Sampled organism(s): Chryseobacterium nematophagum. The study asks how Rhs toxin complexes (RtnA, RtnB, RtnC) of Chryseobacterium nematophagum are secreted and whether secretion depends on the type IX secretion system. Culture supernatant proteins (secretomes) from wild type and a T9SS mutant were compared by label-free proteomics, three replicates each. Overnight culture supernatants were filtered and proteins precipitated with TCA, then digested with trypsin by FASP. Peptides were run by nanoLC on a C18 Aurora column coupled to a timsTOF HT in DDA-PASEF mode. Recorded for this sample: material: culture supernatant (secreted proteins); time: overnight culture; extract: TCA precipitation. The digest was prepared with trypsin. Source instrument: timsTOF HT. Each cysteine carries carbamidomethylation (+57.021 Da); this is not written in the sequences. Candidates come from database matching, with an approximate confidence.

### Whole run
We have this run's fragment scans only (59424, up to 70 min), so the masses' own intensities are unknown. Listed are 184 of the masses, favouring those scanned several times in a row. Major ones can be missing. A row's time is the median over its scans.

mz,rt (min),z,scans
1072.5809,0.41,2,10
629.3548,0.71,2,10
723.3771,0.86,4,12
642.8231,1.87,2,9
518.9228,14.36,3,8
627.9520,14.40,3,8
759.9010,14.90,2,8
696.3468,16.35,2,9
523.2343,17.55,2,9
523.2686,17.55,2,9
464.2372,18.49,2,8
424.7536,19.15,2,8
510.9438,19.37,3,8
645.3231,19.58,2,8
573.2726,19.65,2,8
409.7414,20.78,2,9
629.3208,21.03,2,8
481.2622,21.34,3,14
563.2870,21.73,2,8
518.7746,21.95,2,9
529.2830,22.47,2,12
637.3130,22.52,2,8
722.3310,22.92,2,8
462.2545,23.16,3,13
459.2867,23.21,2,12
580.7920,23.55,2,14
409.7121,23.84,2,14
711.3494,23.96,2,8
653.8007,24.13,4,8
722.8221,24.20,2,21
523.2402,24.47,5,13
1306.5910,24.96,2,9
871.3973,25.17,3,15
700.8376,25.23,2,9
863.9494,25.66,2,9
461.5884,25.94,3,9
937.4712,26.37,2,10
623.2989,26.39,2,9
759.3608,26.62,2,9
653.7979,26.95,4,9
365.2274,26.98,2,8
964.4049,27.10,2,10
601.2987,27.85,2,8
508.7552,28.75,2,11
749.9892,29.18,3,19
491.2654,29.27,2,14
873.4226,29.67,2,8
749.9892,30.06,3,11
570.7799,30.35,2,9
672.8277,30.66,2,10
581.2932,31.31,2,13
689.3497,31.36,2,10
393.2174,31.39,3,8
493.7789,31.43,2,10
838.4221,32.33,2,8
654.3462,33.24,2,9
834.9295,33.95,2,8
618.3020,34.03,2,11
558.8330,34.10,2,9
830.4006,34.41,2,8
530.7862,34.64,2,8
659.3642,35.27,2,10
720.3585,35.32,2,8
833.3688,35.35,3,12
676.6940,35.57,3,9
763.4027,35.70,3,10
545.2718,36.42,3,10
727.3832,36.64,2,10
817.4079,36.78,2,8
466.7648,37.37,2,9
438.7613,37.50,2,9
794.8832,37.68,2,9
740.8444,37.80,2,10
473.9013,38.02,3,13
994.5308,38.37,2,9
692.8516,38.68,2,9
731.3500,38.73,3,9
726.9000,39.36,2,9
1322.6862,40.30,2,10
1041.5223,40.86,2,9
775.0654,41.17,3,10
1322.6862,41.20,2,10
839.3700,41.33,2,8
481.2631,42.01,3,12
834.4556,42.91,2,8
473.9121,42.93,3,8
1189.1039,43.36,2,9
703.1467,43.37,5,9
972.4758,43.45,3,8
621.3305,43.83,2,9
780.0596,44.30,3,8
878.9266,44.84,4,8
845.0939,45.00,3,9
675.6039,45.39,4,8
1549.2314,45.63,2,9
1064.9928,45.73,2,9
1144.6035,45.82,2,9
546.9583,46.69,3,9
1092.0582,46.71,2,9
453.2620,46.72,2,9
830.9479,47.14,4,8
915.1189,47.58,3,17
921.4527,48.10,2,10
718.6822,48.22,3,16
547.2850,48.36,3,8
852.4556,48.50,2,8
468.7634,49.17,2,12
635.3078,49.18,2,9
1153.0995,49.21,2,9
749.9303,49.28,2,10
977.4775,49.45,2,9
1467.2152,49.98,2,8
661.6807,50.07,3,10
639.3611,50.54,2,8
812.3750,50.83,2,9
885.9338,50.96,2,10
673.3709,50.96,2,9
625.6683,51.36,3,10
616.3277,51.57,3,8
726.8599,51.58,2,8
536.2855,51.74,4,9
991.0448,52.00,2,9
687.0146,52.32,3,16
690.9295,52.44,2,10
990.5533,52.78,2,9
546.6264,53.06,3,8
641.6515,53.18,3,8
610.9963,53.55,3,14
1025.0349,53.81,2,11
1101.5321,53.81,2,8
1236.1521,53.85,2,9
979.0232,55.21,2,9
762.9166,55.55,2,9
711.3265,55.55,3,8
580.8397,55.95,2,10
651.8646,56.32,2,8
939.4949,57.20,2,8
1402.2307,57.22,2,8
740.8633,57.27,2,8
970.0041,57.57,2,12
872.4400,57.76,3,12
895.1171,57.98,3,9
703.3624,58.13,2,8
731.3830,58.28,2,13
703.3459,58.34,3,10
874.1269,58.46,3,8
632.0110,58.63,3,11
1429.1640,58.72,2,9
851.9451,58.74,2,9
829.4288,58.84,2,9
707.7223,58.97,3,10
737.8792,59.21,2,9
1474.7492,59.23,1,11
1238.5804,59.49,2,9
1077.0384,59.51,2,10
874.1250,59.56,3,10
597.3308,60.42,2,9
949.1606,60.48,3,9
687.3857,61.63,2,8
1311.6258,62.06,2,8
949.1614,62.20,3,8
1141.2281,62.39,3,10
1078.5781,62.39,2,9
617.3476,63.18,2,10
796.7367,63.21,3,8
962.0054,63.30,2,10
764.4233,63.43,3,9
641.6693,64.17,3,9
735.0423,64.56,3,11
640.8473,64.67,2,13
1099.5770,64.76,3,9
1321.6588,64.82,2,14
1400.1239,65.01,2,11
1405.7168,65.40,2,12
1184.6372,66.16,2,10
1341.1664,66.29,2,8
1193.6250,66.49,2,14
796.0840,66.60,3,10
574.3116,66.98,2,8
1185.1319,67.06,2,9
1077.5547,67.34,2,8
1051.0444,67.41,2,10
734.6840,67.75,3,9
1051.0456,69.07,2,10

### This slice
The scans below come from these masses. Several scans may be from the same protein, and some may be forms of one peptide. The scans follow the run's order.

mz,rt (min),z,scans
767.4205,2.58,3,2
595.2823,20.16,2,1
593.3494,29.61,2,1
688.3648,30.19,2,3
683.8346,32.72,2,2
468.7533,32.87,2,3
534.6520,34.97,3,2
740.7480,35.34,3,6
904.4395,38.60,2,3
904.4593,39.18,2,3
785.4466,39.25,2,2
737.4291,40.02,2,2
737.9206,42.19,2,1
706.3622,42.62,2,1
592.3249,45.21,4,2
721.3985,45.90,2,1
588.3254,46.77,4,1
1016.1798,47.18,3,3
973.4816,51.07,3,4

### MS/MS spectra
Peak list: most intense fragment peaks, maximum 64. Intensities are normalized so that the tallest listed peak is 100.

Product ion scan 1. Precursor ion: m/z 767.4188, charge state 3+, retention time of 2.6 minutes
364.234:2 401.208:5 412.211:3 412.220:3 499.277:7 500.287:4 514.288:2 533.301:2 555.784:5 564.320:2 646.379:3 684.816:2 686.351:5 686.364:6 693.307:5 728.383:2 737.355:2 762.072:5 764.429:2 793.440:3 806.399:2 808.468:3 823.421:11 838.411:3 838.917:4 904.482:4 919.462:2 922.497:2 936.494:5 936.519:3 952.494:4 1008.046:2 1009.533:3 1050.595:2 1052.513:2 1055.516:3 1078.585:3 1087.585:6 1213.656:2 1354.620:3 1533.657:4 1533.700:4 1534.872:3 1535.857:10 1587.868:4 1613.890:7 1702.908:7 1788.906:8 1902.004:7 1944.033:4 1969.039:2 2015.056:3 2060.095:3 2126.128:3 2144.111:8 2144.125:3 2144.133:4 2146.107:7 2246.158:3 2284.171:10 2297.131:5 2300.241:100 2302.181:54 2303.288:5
Matched peaks: y7^2 412.211, y5 500.287, y6 686.364, y7-17 806.399, y7 823.421, y8-17 919.462, y8 936.494, y14 1702.908, y16 1944.033, b16 1969.039, precursor 2300.241
Hits:
#1 KLDLQYVDLYLIHWPANAK | strong
Source protein: Aldo/keto reductase (D1632_09640, A0A3M7LCY4)
Probably co-isolated: GTEIILHIAEDSTEFLEEKK (3+), giving b5 514.288, y5 646.379, b7 764.429, y6 793.440, y15 1788.906, y17 2015.056, y18 2144.111

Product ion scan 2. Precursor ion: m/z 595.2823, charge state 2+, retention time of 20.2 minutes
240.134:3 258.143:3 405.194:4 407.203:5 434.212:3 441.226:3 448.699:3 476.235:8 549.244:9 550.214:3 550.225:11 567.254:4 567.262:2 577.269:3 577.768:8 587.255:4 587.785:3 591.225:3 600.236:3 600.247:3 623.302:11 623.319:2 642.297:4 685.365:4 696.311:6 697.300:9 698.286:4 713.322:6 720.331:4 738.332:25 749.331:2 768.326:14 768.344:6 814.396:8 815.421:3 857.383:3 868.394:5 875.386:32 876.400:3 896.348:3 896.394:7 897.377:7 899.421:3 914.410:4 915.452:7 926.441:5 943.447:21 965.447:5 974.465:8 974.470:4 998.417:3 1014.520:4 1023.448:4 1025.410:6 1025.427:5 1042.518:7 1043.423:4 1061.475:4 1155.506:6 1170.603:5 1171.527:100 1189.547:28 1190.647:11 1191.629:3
Matched peaks: y2-18 258.143, y3 405.194, b4-18 434.212, b8-18^2 448.699, y4 476.235, b5-18 549.244, b5-17 550.225, b5 567.254, y5 623.302, b6-18 696.311, b6-17 697.300, y6-18 720.331, y6 738.332, b7-17 768.326, y7-18 857.383, y7 875.386, b8-18 896.394, b8-17 897.377, b8 914.410, y8 974.465, b9-18 1025.427, b9 1043.423, y9 1061.475, precursor 1189.547
Hits:
#1 QSVHDFAEEK | very strong
Source protein: Glutamate--tRNA ligase (gltX, A0A3M7L6E8)

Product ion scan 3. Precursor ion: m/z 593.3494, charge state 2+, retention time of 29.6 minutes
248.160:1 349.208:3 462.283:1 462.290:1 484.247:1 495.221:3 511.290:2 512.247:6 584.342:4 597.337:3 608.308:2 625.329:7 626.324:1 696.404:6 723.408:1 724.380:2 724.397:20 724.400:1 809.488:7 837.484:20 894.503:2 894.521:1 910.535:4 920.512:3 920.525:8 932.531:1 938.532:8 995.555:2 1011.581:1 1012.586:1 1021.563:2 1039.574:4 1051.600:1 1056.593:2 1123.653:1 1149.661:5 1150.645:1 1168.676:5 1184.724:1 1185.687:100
Matched peaks: y2 248.160, y3 349.208, y4 462.290, b4-17 495.221, b9-18^2 511.290, b4 512.247, precursor-18^2 584.342, a5 597.337, b5-17 608.308, b5 625.329, a6 696.404, b6 724.400, a7 809.488, b7 837.484, a8 910.535, b8-18 920.525, y8 932.531, b8 938.532, a9 1011.581, a9 isotope 1012.586, b9-18 1021.563, b9 1039.574, precursor 1185.687
Hits:
#1 PREEIVLTTK | very strong
Source protein: Aldo/keto reductase (D1632_09640, A0A3M7LCY4)

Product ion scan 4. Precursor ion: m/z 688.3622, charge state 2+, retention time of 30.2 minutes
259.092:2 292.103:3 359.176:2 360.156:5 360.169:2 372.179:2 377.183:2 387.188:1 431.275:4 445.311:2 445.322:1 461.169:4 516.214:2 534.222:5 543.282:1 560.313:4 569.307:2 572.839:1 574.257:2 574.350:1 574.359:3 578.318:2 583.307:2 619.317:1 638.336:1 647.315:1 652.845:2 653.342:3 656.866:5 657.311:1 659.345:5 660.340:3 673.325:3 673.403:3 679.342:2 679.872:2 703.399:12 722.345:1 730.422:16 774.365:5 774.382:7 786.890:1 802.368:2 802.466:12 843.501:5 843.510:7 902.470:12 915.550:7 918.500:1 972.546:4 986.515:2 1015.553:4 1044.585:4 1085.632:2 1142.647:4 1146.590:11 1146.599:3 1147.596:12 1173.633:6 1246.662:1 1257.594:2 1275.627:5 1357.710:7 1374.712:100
Matched peaks: y4 445.311, b4 461.169, b5 574.257, y5 574.359, y10-18^2 578.318, y11^2 652.845, b6 673.325, precursor-18^2 679.342, y6 703.399, a7 774.365, b7 802.368, y7 802.466, y8 915.550, y9 1044.585, y10 1173.633
Hits:
#1 AMEELVEEGKIK | very strong
Source protein: Aldo/keto reductase (D1632_09640, A0A3M7LCY4)

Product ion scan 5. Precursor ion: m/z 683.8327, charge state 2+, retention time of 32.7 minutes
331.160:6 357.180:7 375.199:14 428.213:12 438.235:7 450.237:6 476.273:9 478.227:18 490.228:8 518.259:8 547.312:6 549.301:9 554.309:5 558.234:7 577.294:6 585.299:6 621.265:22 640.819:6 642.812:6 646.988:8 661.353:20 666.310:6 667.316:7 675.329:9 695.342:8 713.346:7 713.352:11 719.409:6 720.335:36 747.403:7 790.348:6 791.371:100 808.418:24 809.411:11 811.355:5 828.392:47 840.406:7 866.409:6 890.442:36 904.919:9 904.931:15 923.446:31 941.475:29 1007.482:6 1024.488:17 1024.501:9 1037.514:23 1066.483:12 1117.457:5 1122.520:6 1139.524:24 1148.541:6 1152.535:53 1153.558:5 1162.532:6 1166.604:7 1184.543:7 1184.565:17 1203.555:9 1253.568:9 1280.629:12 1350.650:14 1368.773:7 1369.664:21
Matched peaks: y4 476.273, y5 547.312, y6 661.353, y7 808.418, y8 923.446, y9-17 1007.482, y9 1024.501, y10 1139.524, y11 1253.568
Hits:
#1 LNDTDFNAESLK | very strong
Source protein: Glutamate--tRNA ligase (gltX, A0A3M7L6E8)
Probably co-isolated: SKDFVAVMDEAR (2+), giving b3 331.160, y3 375.199, y4 490.228, y5 621.265, y6 720.335, b7 747.403, y7 791.371, y8 890.442, y9 1037.514, b10 1122.520, y10 1152.535, y11 1280.629

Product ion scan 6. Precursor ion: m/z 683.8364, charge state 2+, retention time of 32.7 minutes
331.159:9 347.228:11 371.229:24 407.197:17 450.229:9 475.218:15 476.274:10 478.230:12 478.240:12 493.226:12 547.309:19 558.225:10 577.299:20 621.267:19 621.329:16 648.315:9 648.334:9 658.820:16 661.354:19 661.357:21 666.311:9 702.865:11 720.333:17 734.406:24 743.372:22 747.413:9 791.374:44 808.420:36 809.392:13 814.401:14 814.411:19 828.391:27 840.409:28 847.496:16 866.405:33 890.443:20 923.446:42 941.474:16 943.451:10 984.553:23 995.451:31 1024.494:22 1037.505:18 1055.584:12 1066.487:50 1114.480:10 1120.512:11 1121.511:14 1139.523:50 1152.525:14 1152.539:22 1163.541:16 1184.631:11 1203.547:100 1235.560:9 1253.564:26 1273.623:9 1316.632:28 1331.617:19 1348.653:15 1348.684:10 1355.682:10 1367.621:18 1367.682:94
The same precursor as scan 5 and at about the same time. Recurring here: that scan's y4, y5, y6, y7, y8, y9, y10 and y11.
Matched peaks: y3 347.228, y4 476.274, y5 547.309, y6 661.354, y7 808.420, y8 923.446, y9 1024.494, y10-18 1121.511, y10 1139.523, y11-18 1235.560, y11 1253.564
Hits:
#1 LNDTDFNAESLK | very strong
Source protein: Glutamate--tRNA ligase (gltX, A0A3M7L6E8)
Probably co-isolated: SKDFVAVMDEAR (2+), giving b3 331.159, b4 478.230, b5 577.299, y5 621.267, b6 648.334, y6 720.333, y7 791.374, y8 890.443, y9 1037.505, y10 1152.539

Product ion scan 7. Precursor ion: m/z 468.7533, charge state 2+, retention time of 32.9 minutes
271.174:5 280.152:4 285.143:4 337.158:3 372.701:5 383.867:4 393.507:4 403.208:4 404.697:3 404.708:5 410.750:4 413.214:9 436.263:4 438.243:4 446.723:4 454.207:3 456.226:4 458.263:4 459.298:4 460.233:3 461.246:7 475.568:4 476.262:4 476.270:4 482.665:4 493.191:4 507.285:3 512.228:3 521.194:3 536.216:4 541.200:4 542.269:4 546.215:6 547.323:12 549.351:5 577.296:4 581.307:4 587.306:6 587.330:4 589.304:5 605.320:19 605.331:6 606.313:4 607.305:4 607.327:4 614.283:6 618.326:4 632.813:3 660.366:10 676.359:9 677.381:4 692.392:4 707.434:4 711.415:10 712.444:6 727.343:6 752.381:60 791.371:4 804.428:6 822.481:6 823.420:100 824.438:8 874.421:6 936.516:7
Matched peaks: y7-18^2 403.208, y4-18 458.263, b4 461.246, y4 476.270, internal FEES 493.191, y5-18 587.306, y5 605.320, y6 752.381, y7 823.420
Hits:
#1 IAFEESLK | strong
Source protein: Aldo/keto reductase (D1632_09640, A0A3M7LCY4)

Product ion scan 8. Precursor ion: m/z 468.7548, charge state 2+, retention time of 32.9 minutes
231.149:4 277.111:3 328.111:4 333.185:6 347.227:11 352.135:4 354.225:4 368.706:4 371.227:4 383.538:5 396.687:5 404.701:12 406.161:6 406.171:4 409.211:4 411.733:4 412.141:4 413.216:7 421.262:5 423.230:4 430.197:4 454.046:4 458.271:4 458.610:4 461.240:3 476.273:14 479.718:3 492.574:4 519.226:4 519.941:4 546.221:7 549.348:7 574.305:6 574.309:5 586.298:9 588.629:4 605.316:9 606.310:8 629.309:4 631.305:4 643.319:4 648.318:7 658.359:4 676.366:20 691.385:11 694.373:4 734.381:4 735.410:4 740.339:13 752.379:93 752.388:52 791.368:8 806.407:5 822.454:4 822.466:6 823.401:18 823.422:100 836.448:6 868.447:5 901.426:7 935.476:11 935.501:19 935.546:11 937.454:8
The same precursor as scan 7 and at about the same time. The peaks in common include that scan's b4, y4, y5, y6 and y7.
Matched peaks: y3 347.227, internal FEE 406.161, b4 461.240, y4 476.273, y5 605.316, y6 752.379, y7 823.422
Hits:
#1 IAFEESLK | very strong
Source protein: Aldo/keto reductase (D1632_09640, A0A3M7LCY4)

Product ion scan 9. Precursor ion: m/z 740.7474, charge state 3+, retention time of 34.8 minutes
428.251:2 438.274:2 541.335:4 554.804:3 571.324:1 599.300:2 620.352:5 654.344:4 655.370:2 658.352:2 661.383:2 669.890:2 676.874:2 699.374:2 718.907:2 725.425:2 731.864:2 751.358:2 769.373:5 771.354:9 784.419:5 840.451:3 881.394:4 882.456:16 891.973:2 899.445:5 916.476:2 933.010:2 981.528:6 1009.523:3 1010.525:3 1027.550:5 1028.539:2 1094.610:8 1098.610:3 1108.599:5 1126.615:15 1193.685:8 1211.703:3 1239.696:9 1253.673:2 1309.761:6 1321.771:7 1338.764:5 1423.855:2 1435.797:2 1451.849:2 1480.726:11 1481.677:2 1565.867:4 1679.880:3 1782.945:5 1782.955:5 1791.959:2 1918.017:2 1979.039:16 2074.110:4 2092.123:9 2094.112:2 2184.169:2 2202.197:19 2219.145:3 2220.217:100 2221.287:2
Matched peaks: none made
Hits: no reliable match

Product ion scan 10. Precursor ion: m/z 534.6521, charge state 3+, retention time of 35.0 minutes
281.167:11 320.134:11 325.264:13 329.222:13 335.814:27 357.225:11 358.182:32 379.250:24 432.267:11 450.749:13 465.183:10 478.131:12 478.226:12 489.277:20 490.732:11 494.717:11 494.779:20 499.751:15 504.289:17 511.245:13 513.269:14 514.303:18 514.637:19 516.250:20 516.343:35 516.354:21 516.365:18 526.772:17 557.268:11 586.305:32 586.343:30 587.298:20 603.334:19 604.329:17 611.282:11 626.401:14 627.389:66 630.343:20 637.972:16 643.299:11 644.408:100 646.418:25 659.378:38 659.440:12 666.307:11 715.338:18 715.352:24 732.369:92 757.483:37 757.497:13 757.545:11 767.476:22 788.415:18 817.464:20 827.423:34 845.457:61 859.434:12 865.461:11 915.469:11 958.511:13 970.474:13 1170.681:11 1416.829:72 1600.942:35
Matched peaks: y3-17 329.222, y7^2 379.250, b4 432.267, b5 489.277, y5 516.354, b6-17 586.305, b6 603.334, y6-17 627.389, y6 644.408, y12^2 659.378, b7-17 715.338, b7 732.369, y7 757.497, a8 817.464, b8 845.457, y11 1170.681, y13 1416.829
Hits:
#1 GKVFGNELLQGIAKK | very strong
Source protein: Aldo/keto reductase (D1632_09640, A0A3M7LCY4)

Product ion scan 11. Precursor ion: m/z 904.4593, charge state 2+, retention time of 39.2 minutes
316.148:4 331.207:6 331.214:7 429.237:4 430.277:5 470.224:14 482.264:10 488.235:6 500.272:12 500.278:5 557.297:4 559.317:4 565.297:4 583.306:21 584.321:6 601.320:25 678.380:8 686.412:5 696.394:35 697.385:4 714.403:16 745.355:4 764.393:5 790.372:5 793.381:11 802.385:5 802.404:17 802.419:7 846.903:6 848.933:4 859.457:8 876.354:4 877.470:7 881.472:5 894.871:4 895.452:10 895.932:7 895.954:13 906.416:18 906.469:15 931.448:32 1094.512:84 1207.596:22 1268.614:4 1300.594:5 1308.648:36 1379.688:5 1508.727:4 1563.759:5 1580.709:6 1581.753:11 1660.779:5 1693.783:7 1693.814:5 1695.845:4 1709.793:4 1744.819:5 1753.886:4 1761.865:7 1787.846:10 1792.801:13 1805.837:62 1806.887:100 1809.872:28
Matched peaks: internal IDS 316.148, y3 331.207, b4 429.237, y4 430.277, b5-18 482.264, b5 500.272, y5 559.317, b6-18 583.306, b6 601.320, a7 686.412, b7-18 696.394, b7 714.403, y7 802.404, b8-18 859.457, b8 877.470, precursor-18^2 895.452, precursor-17^2 895.954, y8 931.448, y9 1094.512, y10 1207.596, y11 1308.648, y12 1379.688, y14-18 1563.759, y14 1581.753
Hits:
#1 LIDSATIYENEEVVGR | very strong
Source protein: Aldo/keto reductase (D1632_09640, A0A3M7LCY4)

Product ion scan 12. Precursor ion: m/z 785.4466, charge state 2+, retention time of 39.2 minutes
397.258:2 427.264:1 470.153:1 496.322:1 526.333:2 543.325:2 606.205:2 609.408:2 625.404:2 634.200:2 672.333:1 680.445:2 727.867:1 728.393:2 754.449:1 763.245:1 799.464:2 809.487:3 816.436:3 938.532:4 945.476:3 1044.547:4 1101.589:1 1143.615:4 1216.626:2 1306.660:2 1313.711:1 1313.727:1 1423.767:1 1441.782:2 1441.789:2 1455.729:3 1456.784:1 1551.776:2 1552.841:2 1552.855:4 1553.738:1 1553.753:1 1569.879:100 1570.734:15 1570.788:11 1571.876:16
Matched peaks: b4 427.264, b5 526.333, y5 543.325, b6 625.404, b7 754.449, y7 816.436, y8 945.476, y9 1044.547, y10 1143.615, y12 1313.727, y13-18 1423.767, y13 1441.782, precursor 1569.879
Hits:
#1 KQGIVVESWSPLAR | strong
Source protein: Aldo/keto reductase (D1632_09640, A0A3M7LCY4)

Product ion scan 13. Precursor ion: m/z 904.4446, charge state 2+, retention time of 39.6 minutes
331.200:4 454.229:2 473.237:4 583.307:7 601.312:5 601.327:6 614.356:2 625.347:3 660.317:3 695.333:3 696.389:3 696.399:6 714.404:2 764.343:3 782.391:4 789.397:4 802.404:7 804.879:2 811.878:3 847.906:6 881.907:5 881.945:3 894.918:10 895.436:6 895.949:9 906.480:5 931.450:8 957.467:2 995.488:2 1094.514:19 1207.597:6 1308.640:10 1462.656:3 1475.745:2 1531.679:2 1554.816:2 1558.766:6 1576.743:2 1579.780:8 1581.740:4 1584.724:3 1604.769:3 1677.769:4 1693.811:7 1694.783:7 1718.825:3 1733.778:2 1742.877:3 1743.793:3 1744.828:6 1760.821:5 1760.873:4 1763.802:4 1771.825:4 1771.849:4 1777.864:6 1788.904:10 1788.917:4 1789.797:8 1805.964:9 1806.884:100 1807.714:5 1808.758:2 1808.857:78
The same precursor as scan 11 and at about the same time. The peaks in common include that scan's b6, b7, y7, y8, y9, y10, y11 and y14.
Matched peaks: b6-18 583.307, b6 601.312, b7-18 696.389, b7 714.404, y7 802.404, y15^2 847.906, precursor-17^2 895.949, y8 931.450, y9 1094.514, y10 1207.597, y11 1308.640, b14-18 1558.766, y14 1581.740
Hits:
#1 LIDSATIYENEEVVGR | strong
Source protein: Aldo/keto reductase (D1632_09640, A0A3M7LCY4)

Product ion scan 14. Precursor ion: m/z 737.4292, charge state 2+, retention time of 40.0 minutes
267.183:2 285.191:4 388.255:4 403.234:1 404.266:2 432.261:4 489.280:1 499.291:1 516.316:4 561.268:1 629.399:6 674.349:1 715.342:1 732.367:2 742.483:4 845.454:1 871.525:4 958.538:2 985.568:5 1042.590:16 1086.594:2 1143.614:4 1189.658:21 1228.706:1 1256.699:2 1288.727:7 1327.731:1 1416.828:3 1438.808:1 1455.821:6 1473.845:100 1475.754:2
Against scan 10, the neutral mass is about 128.09 Da lighter. The peaks in common include scan 10's b4, b5, b7 and b8. Moved by the same mass: scan 10's y5 to 388.255 (y4 here), y6 to 516.316 (y5 here), y7 to 629.399 (y6 here), y11 to 1042.590 (y10 here), y13 to 1288.727 (y12 here).
Matched peaks: b3-18 267.183, b3 285.191, y4 388.255, a4 404.266, b4 432.261, b5 489.280, y5-17 499.291, y5 516.316, y6 629.399, b7-17 715.342, b7 732.367, y7 742.483, b8 845.454, y8 871.525, b9 958.538, y9 985.568, y10 1042.590, b10 1086.594, b11 1143.614, y11 1189.658, a12 1228.706, b12 1256.699, y12 1288.727, b13 1327.731, y13 1416.828, precursor 1473.845
Hits:
#1 GKVFGNELLQGIAK | very strong
Source protein: Aldo/keto reductase (D1632_09640, A0A3M7LCY4)

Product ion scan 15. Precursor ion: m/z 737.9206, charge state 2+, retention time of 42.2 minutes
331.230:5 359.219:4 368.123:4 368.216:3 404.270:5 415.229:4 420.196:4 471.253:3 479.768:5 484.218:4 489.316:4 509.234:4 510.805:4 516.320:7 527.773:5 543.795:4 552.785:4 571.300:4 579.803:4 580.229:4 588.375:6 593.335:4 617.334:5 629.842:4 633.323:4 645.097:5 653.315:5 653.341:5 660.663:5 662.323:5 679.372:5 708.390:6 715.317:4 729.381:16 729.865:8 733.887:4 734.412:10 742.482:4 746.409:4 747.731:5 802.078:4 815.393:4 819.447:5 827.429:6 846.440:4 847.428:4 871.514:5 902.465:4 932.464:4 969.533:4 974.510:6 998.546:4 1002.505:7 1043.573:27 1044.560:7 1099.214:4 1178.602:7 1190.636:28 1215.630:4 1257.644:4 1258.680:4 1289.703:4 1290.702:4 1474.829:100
Relative to scan 14, this peptide measures about 0.98 Da heavier. The peaks in common include that scan's y5, y7 and y8. Shifted by that mass: scan 14's b8 to 846.440, y10 to 1043.573, y11 to 1190.636, y12 to 1289.703.
Matched peaks: y3 331.230, b4-17 415.229, b9-18^2 471.253, y5 516.320, y7 742.482, b8 846.440, y8 871.514, y9-17 969.533, y10 1043.573, y11 1190.636, y12 1289.703, y12 isotope 1290.702, precursor 1474.829
Hits:
#1 GKVFGN(deam)ELLQGIAK | strong
Source protein: Aldo/keto reductase (D1632_09640, A0A3M7LCY4)

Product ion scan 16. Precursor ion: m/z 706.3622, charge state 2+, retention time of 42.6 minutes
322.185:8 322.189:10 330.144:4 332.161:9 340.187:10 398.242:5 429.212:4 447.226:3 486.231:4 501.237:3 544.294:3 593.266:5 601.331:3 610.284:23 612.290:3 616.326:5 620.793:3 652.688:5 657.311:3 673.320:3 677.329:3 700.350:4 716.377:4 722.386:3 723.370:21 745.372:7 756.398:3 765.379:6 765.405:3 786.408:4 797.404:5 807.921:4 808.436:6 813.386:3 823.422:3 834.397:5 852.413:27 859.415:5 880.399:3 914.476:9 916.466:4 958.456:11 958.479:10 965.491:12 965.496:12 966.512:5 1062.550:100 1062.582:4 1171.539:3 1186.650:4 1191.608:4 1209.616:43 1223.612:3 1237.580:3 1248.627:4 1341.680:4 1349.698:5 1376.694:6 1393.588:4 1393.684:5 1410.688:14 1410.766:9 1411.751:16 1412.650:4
Matched peaks: b3-18 332.161, internal PIE 340.187, b4-18 429.212, b4 447.226, y5-17 593.266, y5 610.284, y6 723.370, y7-18 834.397, y7 852.413, b8 965.496, y9 1062.550, y10-18 1191.608, y10 1209.616
Hits:
#1 TTFPIEIYENGK | very strong
Source protein: Glutamate--tRNA ligase (gltX, A0A3M7L6E8)

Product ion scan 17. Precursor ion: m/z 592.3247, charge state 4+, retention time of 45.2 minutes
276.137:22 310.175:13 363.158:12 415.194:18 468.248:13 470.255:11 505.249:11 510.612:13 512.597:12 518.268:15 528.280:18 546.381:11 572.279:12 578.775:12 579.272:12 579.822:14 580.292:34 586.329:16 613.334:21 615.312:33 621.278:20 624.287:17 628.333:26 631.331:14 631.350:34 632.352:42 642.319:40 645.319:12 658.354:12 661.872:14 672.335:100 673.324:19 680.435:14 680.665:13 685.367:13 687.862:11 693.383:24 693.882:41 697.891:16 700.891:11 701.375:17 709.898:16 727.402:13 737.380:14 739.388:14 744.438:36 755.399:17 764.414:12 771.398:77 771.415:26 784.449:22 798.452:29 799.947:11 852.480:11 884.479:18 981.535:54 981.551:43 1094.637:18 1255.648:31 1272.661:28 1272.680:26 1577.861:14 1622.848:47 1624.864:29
Matched peaks: b2 276.137, y2 310.175, internal DGNK 415.194, y4 468.248, b4 518.268, b5-18 613.334, y5 615.312, b11-17^2 628.333, b5 631.350, y6 672.335, b6-64 680.435, b12^2 693.383, b6-17 727.402, b6 744.438, y7 771.398, b14^2 798.452, y8 884.479, y9 981.535, y18^2 981.551, y10 1094.637, b11-17 1255.648, b11 1272.661, b14-18 1577.861, y15 1622.848
Hits:
#1 M(ox)KELILNDGNKIPLVGFGTYK | very strong
Source protein: Aldo/keto reductase (D1632_09640, A0A3M7LCY4)

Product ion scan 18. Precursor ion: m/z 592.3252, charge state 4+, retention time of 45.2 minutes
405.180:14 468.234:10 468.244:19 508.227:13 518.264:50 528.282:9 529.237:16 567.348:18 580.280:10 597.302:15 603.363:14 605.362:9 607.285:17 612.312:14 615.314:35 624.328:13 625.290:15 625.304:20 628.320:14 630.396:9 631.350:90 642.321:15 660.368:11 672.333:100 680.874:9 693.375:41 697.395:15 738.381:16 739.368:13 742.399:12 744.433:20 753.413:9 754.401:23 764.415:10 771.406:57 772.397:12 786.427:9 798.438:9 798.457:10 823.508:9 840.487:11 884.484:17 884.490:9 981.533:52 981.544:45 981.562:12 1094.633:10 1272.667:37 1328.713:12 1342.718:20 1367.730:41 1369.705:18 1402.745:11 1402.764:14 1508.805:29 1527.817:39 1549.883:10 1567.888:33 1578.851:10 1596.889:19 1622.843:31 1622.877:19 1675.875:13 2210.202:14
Same precursor as scan 17 and at about the same time. The peaks in common include scan 17's y5, y6, y7, y8, y9, y10, y15 and y18^2.
Matched peaks: b3 405.180, y4 468.244, b4 518.264, b5-64 567.348, y5-18 597.302, y5 615.314, b11-17^2 628.320, b5 631.350, y12-17^2 660.368, y6 672.333, b12^2 693.375, y13^2 697.395, b6 744.433, y7 771.406, b14^2 798.438, y8 884.490, y9 981.544, y18^2 981.562, y10 1094.633, b11 1272.667, b12-18 1367.730, y14 1508.805, b14-17 1578.851, y15 1622.843
Hits:
#1 M(ox)KELILNDGNKIPLVGFGTYK | very strong
Source protein: Aldo/keto reductase (D1632_09640, A0A3M7LCY4)

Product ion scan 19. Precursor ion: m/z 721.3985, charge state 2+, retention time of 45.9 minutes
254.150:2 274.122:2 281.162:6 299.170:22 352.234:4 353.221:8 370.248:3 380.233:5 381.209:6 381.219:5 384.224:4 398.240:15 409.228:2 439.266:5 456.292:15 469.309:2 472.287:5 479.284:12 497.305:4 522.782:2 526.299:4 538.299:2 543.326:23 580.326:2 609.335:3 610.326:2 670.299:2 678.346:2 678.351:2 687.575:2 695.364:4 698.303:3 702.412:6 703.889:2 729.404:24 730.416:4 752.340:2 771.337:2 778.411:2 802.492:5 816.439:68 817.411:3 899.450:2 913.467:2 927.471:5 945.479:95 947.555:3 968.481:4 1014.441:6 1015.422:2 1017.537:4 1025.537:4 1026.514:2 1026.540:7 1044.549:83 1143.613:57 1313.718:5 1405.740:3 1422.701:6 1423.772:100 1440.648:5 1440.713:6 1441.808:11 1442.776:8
Relative to scan 12, this peptide measures about 128.10 Da lighter. The peaks in common include that scan's y5, y7, y8, y9, y10 and y12. Moved by the same mass: scan 12's b4 to 299.170 (b3 here), b5 to 398.240 (b4 here), b6 to 497.305 (b5 here).
Matched peaks: b3-18 281.162, b3 299.170, b4-18 380.233, b4-17 381.209, b4 398.240, y4-17 439.266, y4 456.292, a5 469.309, b5 497.305, y9^2 522.782, y5-17 526.299, y5 543.326, b7-18 695.364, y6 729.404, y7 816.439, b8 899.450, y8-18 927.471, y8 945.479, b9-18 968.481, y9-18 1026.540, y9 1044.549, y10 1143.613, y12 1313.718
Hits:
#1 QGIVVESWSPLAR | very strong
Source protein: Aldo/keto reductase (D1632_09640, A0A3M7LCY4)

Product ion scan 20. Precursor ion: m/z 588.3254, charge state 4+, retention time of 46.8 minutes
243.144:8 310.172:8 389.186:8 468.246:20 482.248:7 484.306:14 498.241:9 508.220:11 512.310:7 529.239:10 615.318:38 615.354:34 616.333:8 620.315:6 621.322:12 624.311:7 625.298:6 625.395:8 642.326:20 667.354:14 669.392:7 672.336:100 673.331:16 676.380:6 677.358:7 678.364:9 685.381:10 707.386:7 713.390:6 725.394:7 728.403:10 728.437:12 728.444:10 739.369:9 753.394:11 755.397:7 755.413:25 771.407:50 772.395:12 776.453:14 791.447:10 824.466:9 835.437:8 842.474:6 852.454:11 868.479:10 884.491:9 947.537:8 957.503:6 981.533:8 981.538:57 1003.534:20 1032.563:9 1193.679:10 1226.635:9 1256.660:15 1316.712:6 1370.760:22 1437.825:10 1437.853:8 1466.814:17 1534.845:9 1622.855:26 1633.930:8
Compared with scan 17, this peptide measures about 16.00 Da lighter. The peaks in common include that scan's y2, y4, y5, y6, y7, y8, y9 and y15. Shifted by that mass, divided by the ion's charge: that scan's b5 to 615.354, b6 to 728.437, b11 to 1256.660, b12^2 to 685.381.
Matched peaks: internal NK 243.144, y2 310.172, b3 389.186, y4 468.246, y5 615.318, b5 615.354, b11-17^2 620.315, y6 672.336, b12-18^2 676.380, b12^2 685.381, b13-17^2 725.394, b6 728.437, y7-18 753.394, y7 771.407, b7-18 824.466, b7 842.474, b16^2 868.479, y8 884.491, b8 957.503, y9 981.538, b11 1256.660, b13 1466.814, y15 1622.855
Hits:
#1 MKELILNDGNKIPLVGFGTYK | very strong
Source protein: Aldo/keto reductase (D1632_09640, A0A3M7LCY4)

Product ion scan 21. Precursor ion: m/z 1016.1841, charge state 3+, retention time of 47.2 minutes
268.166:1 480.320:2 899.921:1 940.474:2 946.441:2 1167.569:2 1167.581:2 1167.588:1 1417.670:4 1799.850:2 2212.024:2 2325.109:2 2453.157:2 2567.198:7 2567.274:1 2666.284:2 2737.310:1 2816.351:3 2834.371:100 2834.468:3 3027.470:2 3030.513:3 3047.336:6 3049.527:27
Matched peaks: internal VPA 268.166, b5 480.320, y14^2 899.921, b16^2 940.474, y9 1167.569, y23^2 1417.670, y17 2212.024, y18 2325.109, y19 2453.157, y20 2567.198, y21 2666.284, y22 2737.310, y23-18 2816.351, y23 2834.371
Hits:
#1 IVPAVNQIEFHPGYWQPELTEYCKK | strong
Source protein: Aldo/keto reductase (D1632_09640, A0A3M7LCY4)

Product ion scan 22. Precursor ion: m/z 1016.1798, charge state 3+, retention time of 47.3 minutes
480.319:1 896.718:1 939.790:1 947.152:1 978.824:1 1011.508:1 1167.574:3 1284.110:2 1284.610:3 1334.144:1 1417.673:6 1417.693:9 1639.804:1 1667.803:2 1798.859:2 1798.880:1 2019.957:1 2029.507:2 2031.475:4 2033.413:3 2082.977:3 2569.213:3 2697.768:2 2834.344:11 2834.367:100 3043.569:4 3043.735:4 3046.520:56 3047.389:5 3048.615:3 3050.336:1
The same precursor as scan 21 and at about the same time. Recurring here: scan 21's b5, y9, y23 and y23^2.
Matched peaks: b5 480.319, y9 1167.574, y20^2 1284.110, y20^2 isotope 1284.610, y23^2 1417.693, y14 1798.859, y16 2082.977, y23 2834.367, precursor 3046.520
Hits:
#1 IVPAVNQIEFHPGYWQPELTEYCKK | weak
Source protein: Aldo/keto reductase (D1632_09640, A0A3M7LCY4), if the peptide is right

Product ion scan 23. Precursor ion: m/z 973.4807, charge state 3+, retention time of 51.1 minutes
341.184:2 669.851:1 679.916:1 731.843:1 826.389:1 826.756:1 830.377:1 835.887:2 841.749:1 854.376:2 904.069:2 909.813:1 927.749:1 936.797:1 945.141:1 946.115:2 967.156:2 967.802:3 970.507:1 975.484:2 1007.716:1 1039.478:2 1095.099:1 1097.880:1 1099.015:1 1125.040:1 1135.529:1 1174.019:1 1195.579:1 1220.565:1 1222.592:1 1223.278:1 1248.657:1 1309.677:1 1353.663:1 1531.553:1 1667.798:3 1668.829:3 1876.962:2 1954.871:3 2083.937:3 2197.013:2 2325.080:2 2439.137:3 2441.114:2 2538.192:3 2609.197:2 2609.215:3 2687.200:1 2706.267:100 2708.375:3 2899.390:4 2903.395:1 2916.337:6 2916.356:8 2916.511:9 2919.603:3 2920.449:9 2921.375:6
Relative to scan 21, the neutral mass is about 128.11 Da lighter. Shifted by that mass: that scan's y9 to 1039.478 (y8 here), y17 to 2083.937 (y16 here), y18 to 2197.013 (y17 here), y19 to 2325.080 (y18 here), y20 to 2439.137 (y19 here).
Matched peaks: y13^2 835.887, precursor-17^3 967.802, y8 1039.478, y17^2 1099.015, b11 1248.657, y22^2 1353.663, y15 1954.871, y16 2083.937, y17 2197.013, y18 2325.080, y19 2439.137, y20 2538.192, y21 2609.215, y22 2706.267
Hits:
#1 IVPAVNQIEFHPGYWQPELTEYCK | strong
Source protein: Aldo/keto reductase (D1632_09640, A0A3M7LCY4)

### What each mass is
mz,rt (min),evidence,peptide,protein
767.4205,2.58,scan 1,KLDLQYVDLYLIHWPANAK,Aldo/keto reductase (A0A3M7LCY4)
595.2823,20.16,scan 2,QSVHDFAEEK,gltX
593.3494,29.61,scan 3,PREEIVLTTK,Aldo/keto reductase (A0A3M7LCY4)
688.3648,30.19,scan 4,AMEELVEEGKIK,Aldo/keto reductase (A0A3M7LCY4)
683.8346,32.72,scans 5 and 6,LNDTDFNAESLK,gltX
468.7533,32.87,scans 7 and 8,IAFEESLK,Aldo/keto reductase (A0A3M7LCY4)
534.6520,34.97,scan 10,GKVFGNELLQGIAKK,Aldo/keto reductase (A0A3M7LCY4)
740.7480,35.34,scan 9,no label,-
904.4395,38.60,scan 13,LIDSATIYENEEVVGR,Aldo/keto reductase (A0A3M7LCY4)
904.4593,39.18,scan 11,LIDSATIYENEEVVGR,Aldo/keto reductase (A0A3M7LCY4)
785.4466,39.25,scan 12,KQGIVVESWSPLAR,Aldo/keto reductase (A0A3M7LCY4)
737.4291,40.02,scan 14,GKVFGNELLQGIAK,Aldo/keto reductase (A0A3M7LCY4)
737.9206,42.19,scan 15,GKVFGN(deam)ELLQGIAK,Aldo/keto reductase (A0A3M7LCY4)
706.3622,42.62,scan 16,TTFPIEIYENGK,gltX
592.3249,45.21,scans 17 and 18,M(ox)KELILNDGNKIPLVGFGTYK,Aldo/keto reductase (A0A3M7LCY4)
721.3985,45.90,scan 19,QGIVVESWSPLAR,Aldo/keto reductase (A0A3M7LCY4)
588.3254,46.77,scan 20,MKELILNDGNKIPLVGFGTYK,Aldo/keto reductase (A0A3M7LCY4)
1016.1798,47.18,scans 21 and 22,IVPAVNQIEFHPGYWQPELTEYCKK,Aldo/keto reductase (A0A3M7LCY4)
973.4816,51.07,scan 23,IVPAVNQIEFHPGYWQPELTEYCK,Aldo/keto reductase (A0A3M7LCY4)

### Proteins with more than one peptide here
- Scans 1, 3, 4, 7, 8, 10, 11, 12, 13, 14, 15, 17, 18, 19, 20, 21 and 23: 12 peptides of Aldo/keto reductase (D1632_09640, A0A3M7LCY4). These scans cover residues 1-21, 41-56, 64-73, 86-112, 127-138 and 159-211 of its 280 residues. Scan 22 may belong here too.
- Scans 2, 5, 6 and 16: 3 peptides of Glutamate--tRNA ligase (gltX, A0A3M7L6E8). These scans cover residues 461-472 and 505-526 of its 578 residues.